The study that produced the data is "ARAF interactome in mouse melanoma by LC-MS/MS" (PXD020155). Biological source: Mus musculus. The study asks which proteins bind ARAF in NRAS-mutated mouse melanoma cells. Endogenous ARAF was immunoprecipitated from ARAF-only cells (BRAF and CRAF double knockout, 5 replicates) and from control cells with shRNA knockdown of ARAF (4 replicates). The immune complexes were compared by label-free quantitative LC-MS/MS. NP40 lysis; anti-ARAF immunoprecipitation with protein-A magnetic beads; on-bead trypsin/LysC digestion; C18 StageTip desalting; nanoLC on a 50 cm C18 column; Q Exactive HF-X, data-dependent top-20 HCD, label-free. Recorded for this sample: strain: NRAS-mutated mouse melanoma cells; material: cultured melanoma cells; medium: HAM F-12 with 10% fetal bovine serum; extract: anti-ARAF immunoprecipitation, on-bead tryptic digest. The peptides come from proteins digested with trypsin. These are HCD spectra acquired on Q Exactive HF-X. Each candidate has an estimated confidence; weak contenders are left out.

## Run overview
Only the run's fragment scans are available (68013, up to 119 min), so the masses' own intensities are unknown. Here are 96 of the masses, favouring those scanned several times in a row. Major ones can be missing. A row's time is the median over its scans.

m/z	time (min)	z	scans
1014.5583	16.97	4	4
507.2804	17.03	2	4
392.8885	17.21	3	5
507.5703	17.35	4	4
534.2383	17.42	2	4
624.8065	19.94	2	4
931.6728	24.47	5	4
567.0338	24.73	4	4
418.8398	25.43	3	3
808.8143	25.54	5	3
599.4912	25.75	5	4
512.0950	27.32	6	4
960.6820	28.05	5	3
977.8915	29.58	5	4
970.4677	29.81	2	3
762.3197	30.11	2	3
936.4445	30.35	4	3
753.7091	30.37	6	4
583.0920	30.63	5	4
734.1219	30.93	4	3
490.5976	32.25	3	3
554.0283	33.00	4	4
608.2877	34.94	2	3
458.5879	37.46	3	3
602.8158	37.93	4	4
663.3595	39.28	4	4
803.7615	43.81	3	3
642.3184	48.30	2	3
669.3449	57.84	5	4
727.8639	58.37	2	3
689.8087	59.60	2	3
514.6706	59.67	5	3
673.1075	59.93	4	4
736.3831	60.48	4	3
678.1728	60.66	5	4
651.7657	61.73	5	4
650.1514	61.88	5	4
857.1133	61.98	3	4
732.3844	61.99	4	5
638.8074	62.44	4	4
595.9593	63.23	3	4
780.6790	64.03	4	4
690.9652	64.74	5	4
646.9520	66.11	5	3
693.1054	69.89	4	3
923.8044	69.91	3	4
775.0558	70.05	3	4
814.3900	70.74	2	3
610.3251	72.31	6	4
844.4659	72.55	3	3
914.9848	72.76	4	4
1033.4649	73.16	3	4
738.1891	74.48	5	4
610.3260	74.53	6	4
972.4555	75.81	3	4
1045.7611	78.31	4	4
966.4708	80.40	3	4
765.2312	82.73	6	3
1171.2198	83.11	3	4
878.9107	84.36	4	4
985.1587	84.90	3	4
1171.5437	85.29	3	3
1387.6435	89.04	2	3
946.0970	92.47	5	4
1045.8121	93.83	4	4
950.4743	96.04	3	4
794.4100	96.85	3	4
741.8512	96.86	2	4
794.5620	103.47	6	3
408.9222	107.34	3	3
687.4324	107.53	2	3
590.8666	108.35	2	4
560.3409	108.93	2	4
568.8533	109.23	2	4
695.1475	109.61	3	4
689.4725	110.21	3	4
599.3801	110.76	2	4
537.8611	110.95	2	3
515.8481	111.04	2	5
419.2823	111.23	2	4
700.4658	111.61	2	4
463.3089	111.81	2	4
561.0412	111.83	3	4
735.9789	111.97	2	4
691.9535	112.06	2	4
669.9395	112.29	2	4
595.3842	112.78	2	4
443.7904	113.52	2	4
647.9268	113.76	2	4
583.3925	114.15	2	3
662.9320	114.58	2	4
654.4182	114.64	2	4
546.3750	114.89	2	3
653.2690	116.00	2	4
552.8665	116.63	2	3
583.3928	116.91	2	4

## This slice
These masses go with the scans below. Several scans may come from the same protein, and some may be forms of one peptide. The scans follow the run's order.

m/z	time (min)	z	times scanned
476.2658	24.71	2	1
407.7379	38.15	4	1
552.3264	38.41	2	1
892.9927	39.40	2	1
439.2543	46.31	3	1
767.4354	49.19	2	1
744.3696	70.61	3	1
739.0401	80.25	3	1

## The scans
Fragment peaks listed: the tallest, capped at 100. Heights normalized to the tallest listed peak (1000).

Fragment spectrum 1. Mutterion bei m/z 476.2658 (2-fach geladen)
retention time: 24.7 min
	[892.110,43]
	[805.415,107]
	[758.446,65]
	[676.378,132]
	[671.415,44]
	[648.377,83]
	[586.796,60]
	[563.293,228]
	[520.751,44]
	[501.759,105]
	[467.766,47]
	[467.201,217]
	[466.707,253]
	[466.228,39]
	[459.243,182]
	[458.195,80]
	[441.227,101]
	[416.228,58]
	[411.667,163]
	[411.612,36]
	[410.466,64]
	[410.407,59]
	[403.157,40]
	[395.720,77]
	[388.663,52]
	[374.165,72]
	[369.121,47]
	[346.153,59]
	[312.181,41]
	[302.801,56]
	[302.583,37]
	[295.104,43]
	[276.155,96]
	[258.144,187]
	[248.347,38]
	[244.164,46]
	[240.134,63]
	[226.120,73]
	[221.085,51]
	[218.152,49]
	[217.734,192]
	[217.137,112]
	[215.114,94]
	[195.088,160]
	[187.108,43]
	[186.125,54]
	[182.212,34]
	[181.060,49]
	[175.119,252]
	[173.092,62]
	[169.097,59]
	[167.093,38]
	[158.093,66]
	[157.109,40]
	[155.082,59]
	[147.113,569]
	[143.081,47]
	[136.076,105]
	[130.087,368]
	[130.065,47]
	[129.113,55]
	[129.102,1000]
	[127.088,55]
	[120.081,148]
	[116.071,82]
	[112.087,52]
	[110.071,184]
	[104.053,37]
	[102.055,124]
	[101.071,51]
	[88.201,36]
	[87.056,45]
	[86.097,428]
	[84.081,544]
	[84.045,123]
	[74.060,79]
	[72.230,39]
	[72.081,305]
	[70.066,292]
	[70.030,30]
Identified fragments:
147.113 → y1 +K
276.155 → y2 +E
416.228 → b4
563.293 → b5 +F
676.378 → b6 +L
805.415 → b7 +E
129.102 → y1-H2O
130.087 → y1-NH3
258.144 → y2-H2O
129.113 → a1
74.060 → imm T
84.045 → imm E-H2O
84.081 → imm K-NH3
86.097 → imm L/I
102.055 → imm E
112.087 → imm R-NH3
120.081 → imm F
Sequences that fit:
* RGTTFLEK - leaning
Source protein: Torsin-1A-interacting protein 1 (Tor1aip1, Q921T2), if the peptide is right

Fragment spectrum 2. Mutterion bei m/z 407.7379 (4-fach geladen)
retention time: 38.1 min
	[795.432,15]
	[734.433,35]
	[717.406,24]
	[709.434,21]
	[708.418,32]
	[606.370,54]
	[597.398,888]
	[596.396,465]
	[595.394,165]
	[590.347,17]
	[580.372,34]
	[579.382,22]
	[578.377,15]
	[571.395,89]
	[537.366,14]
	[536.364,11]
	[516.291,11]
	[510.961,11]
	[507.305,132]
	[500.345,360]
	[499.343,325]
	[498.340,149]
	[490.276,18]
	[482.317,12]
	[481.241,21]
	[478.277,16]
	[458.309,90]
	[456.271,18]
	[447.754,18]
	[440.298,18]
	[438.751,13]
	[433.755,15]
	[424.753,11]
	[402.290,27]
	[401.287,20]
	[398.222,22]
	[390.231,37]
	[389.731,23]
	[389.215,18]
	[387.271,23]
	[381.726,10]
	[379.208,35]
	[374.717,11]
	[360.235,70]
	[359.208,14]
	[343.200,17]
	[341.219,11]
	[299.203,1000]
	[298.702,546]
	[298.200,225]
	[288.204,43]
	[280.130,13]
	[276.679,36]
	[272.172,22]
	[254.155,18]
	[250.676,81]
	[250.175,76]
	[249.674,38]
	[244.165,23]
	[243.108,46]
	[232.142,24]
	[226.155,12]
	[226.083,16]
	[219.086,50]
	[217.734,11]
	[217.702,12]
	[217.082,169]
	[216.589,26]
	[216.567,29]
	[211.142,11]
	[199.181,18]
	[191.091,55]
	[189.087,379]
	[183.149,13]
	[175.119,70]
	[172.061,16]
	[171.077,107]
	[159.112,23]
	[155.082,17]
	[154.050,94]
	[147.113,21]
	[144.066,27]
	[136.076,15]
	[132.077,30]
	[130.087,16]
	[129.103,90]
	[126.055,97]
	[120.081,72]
Identified fragments:
147.113 → y1 +K
360.235 → y3 +GR
507.305 → y4 +F
254.155 → y4++
606.370 → y5 +V
734.433 → y6 +Q
510.961 → y14+++
795.432 → b8
398.222 → b8++
447.754 → b9++ +V
129.103 → y1-H2O
130.087 → y1-NH3
490.276 → y4-NH3
717.406 → y6-NH3
359.208 → y6-NH3++
516.291 → y9-NH3++
389.215 → b8-H2O++
438.751 → b9-H2O++
120.081 → imm F
Sequences that fit:
* PSKGPLQSVQVFGRK - fairly confident
Source protein: Small ribosomal subunit protein uS9 (Rps16, P14131)

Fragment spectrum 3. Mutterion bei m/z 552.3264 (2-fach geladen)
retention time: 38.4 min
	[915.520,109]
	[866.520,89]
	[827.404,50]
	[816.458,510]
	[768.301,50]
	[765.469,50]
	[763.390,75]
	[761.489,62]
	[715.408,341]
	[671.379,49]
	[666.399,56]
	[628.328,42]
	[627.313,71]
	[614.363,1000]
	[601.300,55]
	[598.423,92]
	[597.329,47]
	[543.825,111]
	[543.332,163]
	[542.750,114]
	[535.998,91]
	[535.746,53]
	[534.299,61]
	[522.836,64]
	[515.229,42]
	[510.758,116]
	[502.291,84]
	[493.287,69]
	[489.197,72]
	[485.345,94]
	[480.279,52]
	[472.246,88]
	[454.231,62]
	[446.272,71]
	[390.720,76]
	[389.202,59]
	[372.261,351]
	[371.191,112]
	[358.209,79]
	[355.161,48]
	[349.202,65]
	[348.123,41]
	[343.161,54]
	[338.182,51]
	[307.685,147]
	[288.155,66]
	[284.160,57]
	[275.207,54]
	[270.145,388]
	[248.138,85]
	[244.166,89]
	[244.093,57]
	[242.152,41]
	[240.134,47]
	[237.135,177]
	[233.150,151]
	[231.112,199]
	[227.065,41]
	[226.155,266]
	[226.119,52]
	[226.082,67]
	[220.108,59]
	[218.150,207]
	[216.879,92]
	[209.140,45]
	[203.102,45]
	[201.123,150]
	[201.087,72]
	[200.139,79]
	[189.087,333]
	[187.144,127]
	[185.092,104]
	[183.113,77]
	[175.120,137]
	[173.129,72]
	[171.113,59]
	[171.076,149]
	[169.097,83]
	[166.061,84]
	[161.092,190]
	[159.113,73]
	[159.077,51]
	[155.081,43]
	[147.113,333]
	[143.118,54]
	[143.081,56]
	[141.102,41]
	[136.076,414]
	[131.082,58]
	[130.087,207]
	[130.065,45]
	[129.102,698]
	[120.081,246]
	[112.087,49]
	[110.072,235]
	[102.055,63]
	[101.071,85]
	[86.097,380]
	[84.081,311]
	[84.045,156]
Identified fragments:
147.113 → y1 +K
275.207 → y2 +K
372.261 → y3 +P
485.345 → y4 +L
598.423 → y5 +L
761.489 → y6 +Y
244.093 → b2 +QD
343.161 → b3 +V
129.102 → y1-H2O
130.087 → y1-NH3
226.082 → b2-H2O
227.065 → b2-NH3
489.197 → b4-NH3
601.300 → b5-H2O
101.071 → a1
84.045 → imm Q-NH3
84.081 → imm K-NH3
86.097 → imm L/I
136.076 → imm Y
Sequences that fit:
* QDVYLLPKK - confident
Source protein: Putative adenosylhomocysteinase 3 (Ahcyl2, Q68FL4) (or a close relative)
Probably co-isolated: TSVTTPAALSR (2+, m/z 552.31): y1 175.120, b2 189.087, b3 288.155, b4 389.202, y4 446.272, y6 614.363, y7 715.408, y8 816.458, y9 915.520

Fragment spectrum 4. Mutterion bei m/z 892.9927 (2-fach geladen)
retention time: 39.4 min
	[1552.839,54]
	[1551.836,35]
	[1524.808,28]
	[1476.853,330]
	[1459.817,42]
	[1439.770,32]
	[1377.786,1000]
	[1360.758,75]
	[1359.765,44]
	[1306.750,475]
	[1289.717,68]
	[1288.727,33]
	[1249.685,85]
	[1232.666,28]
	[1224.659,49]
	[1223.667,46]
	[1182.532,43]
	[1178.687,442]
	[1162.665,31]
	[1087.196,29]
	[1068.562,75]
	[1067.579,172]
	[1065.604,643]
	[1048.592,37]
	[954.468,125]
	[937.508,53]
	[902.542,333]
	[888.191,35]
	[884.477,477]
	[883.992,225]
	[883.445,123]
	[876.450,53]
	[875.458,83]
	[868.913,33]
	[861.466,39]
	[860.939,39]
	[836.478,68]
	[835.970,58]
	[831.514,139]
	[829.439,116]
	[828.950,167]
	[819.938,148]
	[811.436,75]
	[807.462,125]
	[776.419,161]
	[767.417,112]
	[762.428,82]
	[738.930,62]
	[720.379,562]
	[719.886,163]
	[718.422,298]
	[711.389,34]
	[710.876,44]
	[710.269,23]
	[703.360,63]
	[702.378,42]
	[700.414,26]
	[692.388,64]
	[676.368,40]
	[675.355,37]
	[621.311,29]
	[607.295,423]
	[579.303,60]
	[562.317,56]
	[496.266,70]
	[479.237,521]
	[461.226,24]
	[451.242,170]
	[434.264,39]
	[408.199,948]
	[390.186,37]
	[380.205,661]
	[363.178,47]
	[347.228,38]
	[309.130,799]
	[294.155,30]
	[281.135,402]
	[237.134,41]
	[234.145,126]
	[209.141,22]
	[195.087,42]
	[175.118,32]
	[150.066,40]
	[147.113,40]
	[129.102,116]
Identified fragments:
147.113 → y1 +K
234.145 → y2 +S
347.228 → y3 +I
434.264 → y4 +S
562.317 → y5 +Q
718.422 → y6 +R
902.542 → y8 +AI
1065.604 → y9 +Y
1178.687 → y10 +I
1306.750 → y11 +Q
1377.786 → y12 +A
1476.853 → y13 +V
738.930 → y13++
807.462 → y14++ +H
835.970 → y15++ +G
309.130 → b4
408.199 → b5 +V
479.237 → b6 +A
607.295 → b7 +Q
720.379 → b8 +I
883.445 → b9 +Y
1223.667 → b12 +AIR
676.368 → b13++ +Q
719.886 → b14++ +S
1551.836 → b15 +I
776.419 → b15++
819.938 → b16++ +S
129.102 → y1-H2O
700.414 → y6-H2O
1288.727 → y11-H2O
1289.717 → y11-NH3
1359.765 → y12-H2O
1360.758 → y12-NH3
1459.817 → y13-NH3
390.186 → b5-H2O
461.226 → b6-H2O
703.360 → b8-NH3
710.876 → b14-H2O++
767.417 → b15-H2O++
281.135 → a4
380.205 → a5
451.242 → a6
579.303 → a7
692.388 → a8
883.992 → parent-H2O++
884.477 → parent-NH3++
195.087 → int GH
209.141 → int HV-CO
237.134 → int HV
294.155 → int GHV
836.478 → y15++ isotope
1552.839 → b15 isotope
Sequences that fit:
* GGGHVAQIYAIRQSISK - confident
Source protein: Small ribosomal subunit protein uS9 (Rps16, P14131)

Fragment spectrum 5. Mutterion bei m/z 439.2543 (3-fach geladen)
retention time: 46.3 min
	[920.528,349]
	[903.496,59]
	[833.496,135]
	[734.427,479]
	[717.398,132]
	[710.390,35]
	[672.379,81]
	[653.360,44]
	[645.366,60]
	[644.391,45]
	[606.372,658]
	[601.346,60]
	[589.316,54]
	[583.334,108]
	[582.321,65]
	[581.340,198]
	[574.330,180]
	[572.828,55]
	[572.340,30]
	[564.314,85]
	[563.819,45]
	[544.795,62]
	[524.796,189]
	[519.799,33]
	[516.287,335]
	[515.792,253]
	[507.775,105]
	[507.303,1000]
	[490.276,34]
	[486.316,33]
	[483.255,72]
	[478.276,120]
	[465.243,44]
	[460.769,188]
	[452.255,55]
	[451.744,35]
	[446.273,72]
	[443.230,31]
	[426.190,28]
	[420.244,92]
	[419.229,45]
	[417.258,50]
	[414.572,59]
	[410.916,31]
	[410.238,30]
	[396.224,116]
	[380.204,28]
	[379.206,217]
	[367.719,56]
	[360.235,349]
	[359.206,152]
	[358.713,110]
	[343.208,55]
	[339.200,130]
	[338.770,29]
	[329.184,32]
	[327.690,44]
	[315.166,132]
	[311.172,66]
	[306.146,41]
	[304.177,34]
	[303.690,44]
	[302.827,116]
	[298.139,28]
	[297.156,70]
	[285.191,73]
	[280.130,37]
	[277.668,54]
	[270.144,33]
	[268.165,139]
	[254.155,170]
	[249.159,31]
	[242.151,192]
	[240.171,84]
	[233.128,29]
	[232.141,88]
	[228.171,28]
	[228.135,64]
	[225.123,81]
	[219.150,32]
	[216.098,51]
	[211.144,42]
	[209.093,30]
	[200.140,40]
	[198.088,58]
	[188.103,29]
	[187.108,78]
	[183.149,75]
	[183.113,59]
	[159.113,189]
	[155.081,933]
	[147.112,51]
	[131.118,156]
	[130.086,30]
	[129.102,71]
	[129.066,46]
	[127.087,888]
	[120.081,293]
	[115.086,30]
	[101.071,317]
Against scan 2, the neutral mass is about 312.18 Da lighter. The peaks in common include that scan's y1, y3, y4, y4++, y5 and y6. Shifted by that mass: scan 2's b8 to 483.255 (b5 here).
Identified fragments:
147.112 → y1 +K
360.235 → y3 +GR
507.303 → y4 +F
254.155 → y4++
606.372 → y5 +V
303.690 → y5++
734.427 → y6 +Q
367.719 → y6++
833.496 → y7 +V
920.528 → y8 +S
460.769 → y8++
524.796 → y9++ +Q
581.340 → y10++ +L
420.244 → y11+++ +P
155.081 → b2 +GP
268.165 → b3 +L
396.224 → b4 +Q
483.255 → b5 +S
582.321 → b6 +V
129.102 → y1-H2O
130.086 → y1-NH3
343.208 → y3-NH3
490.276 → y4-NH3
717.398 → y6-NH3
359.206 → y6-NH3++
903.496 → y8-NH3
452.255 → y8-NH3++
515.792 → y9-H2O++
516.287 → y9-NH3++
572.340 → y10-H2O++
572.828 → y10-NH3++
465.243 → b5-H2O
564.314 → b6-H2O
127.087 → a2
240.171 → a3
159.113 → int SV-CO
183.149 → int PL-CO
187.108 → int SV
188.103 → int QS-CO
198.088 → int QS-H2O
200.140 → int VQ-CO
211.144 → int PL
216.098 → int QS
228.135 → int VQ
242.151 → int LQ
297.156 → int QSV-H2O
311.172 → int LQS-H2O
315.166 → int QSV
329.184 → int LQS
339.200 → int PLQ
653.360 → int PLQSVQ
101.071 → imm Q
120.081 → imm F
Sequences that fit:
* GPLQSVQVFGRK - confident
Source protein: Small ribosomal subunit protein uS9 (Rps16, P14131)

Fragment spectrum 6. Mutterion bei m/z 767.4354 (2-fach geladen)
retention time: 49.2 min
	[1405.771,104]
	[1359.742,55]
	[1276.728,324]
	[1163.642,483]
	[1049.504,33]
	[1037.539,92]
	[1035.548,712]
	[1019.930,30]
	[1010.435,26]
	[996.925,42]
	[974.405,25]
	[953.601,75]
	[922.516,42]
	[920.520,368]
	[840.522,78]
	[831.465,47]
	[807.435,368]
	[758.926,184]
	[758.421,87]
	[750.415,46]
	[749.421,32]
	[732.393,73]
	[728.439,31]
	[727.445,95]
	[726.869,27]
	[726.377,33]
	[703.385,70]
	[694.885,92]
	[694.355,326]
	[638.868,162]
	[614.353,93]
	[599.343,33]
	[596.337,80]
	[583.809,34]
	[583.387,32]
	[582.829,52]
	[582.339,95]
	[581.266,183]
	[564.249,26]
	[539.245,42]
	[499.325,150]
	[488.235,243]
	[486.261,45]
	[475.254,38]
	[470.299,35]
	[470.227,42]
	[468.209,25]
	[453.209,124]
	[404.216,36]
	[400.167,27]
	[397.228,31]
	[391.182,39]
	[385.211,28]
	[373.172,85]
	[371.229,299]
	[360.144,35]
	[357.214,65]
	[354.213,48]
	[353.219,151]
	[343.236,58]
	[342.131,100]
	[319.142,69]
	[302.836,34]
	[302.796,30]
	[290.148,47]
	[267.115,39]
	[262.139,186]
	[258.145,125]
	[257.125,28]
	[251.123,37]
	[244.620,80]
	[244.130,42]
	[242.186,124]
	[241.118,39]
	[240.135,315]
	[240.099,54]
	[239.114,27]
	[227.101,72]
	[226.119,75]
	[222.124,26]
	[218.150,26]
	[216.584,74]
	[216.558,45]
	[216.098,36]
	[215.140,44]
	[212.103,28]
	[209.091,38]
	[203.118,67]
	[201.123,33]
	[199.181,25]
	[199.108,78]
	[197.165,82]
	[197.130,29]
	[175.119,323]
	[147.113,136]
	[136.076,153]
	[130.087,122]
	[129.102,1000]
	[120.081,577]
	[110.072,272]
Identified fragments:
175.119 → y1 +R
290.148 → y2 +D
453.209 → y3 +Y
581.266 → y4 +Q
694.355 → y5 +I
807.435 → y6 +L
920.520 → y7 +I
1035.548 → y8 +D
1163.642 → y9 +K
1276.728 → y10 +I
638.868 → y10++
1405.771 → y11 +E
703.385 → y11++
258.145 → b2 +KE
371.229 → b3 +I
499.325 → b4 +K
614.353 → b5 +D
840.522 → b7 +IL
953.601 → b8 +I
1359.742 → b11 +QYD
240.135 → b2-H2O
241.118 → b2-NH3
353.219 → b3-H2O
596.337 → b5-H2O
343.236 → a3
758.926 → parent-NH3++
242.186 → int IK
244.130 → int KD
357.214 → int IKD
470.299 → int IKDI
136.076 → imm Y
Sequences that fit:
* KEIKDILIQYDR - confident
Source protein: Small ribosomal subunit protein uS9 (Rps16, P14131)

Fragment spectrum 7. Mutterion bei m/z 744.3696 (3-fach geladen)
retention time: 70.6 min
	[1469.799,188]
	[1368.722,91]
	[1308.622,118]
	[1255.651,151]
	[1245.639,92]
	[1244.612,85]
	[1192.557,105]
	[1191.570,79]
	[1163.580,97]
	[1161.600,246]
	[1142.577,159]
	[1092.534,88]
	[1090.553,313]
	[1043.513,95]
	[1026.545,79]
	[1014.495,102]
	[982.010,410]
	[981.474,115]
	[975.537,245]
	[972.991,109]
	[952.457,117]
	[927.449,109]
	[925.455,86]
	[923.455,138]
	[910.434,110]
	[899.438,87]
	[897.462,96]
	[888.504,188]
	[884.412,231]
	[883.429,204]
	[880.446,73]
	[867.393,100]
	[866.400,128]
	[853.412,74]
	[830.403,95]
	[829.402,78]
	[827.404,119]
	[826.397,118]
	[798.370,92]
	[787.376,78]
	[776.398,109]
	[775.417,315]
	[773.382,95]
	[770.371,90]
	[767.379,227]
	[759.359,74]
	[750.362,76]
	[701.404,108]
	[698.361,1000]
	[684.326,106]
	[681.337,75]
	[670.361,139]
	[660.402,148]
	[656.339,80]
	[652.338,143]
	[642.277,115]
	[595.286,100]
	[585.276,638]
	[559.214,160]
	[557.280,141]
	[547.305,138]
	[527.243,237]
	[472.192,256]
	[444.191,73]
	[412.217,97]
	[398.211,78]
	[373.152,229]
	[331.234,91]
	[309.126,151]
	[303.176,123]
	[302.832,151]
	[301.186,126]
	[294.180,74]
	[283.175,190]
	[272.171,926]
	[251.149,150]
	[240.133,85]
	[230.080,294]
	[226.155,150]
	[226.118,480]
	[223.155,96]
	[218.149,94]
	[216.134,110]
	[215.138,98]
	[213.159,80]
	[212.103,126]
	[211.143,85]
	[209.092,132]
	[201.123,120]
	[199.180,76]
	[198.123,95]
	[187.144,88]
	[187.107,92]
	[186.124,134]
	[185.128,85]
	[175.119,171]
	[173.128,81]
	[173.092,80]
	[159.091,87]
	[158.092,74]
Identified fragments:
218.149 → y2 +AK
331.234 → y3 +L
547.305 → y5 +SE
660.402 → y6 +L
775.417 → y7 +D
888.504 → y8 +L
975.537 → y9 +S
1090.553 → y10 +D
1161.600 → y11 +A
1308.622 → y12 +M[Oxidation]
767.379 → y14++ +PQ
880.446 → y16++ +II
309.126 → b3 +NGH
472.192 → b4 +Y
585.276 → b5 +I
698.361 → b6 +I
398.211 → b7++ +P
923.455 → b8 +Q
201.123 → y2-NH3
681.337 → b6-NH3
527.243 → b9-NH3++
557.280 → a5
670.361 → a6
373.152 → int PQM[Oxidation]
444.191 → int PQM[Oxidation]A
559.214 → int PQM[Oxidation]AD
Sequences that fit:
* NGHYIIPQM[Oxidation]ADSLDLSELAK - confident
Source protein: GIT ArfGAP 1 (Git1, Q5F258)

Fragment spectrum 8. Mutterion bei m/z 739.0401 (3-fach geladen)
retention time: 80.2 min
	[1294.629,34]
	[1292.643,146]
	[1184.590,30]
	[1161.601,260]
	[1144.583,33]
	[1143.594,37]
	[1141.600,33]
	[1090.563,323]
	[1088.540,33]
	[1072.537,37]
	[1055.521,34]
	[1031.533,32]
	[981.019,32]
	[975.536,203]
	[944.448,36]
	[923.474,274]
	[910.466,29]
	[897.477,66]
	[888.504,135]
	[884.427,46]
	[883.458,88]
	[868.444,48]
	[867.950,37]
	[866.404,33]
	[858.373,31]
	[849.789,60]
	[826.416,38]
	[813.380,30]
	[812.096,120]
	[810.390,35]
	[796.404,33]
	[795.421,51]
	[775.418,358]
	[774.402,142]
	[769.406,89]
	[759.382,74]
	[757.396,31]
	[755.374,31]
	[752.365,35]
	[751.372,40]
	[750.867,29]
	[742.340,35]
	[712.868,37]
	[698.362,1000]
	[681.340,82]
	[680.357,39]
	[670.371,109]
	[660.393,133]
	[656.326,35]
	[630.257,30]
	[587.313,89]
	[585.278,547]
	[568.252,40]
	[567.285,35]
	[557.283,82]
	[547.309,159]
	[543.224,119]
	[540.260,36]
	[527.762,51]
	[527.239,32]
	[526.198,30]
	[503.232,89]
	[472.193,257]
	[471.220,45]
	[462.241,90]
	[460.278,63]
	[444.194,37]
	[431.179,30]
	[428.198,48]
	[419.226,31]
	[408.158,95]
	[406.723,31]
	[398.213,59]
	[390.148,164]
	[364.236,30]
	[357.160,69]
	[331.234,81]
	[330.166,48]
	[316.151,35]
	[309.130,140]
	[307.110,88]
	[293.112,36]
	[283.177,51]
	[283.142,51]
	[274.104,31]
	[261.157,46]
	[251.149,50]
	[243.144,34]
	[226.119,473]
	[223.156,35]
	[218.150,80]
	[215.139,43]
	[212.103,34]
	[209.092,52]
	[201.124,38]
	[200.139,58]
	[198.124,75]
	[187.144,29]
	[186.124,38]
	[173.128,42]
Relative to scan 7, the neutral mass is about 15.99 Da lighter. Shared peaks include scan 7's y3, y5, y6, y7, y8, y9, y10 and y11. Moved by the same mass, divided by the ion's charge: that scan's y12 to 1292.643, y14++ to 759.382.
Identified fragments:
218.150 → y2 +AK
331.234 → y3 +L
460.278 → y4 +E
547.309 → y5 +S
660.393 → y6 +L
775.418 → y7 +D
888.504 → y8 +L
975.536 → y9 +S
1090.563 → y10 +D
1161.601 → y11 +A
1292.643 → y12 +M
759.382 → y14++ +PQ
309.130 → b3 +NGH
472.193 → b4 +Y
585.278 → b5 +I
698.362 → b6 +I
795.421 → b7 +P
398.213 → b7++
923.474 → b8 +Q
462.241 → b8++
527.762 → b9++ +M
200.139 → y2-H2O
201.124 → y2-NH3
1143.594 → y11-H2O
1144.583 → y11-NH3
750.867 → y14-NH3++
568.252 → b5-NH3
680.357 → b6-H2O
681.340 → b6-NH3
557.283 → a5
670.371 → a6
198.124 → int PQ-CO
226.119 → int PQ
274.104 → int ADS
316.151 → int DSL
330.166 → int LSE
357.160 → int PQM
428.198 → int PQMA
431.179 → int DSLD
543.224 → int PQMAD
630.257 → int PQMADS
751.372 → y14-NH3++ isotope
Sequences that fit:
* NGHYIIPQMADSLDLSELAK - confident
Source protein: GIT ArfGAP 1 (Git1, Q5F258)

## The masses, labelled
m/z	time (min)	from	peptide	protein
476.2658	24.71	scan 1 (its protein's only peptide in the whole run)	RGTTFLEK (uncertain)	Tor1aip1, if the peptide is right (rests on one peptide)
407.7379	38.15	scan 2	PSKGPLQSVQVFGRK	Rps16
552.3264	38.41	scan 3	QDVYLLPKK	Ahcyl2 (or a close relative)
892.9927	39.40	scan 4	GGGHVAQIYAIRQSISK	Rps16
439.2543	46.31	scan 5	GPLQSVQVFGRK	Rps16
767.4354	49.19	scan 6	KEIKDILIQYDR	Rps16
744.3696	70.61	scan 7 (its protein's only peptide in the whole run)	NGHYIIPQM[Oxidation]ADSLDLSELAK	Git1 (rests on one peptide)
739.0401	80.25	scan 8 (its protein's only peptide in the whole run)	NGHYIIPQMADSLDLSELAK	Git1 (rests on one peptide)

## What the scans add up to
- Scans 2, 4, 5 and 6: 4 peptides of Small ribosomal subunit protein uS9 (Rps16, P14131). These scans cover residues 2-16, 74-90 and 106-117 of its 146 residues.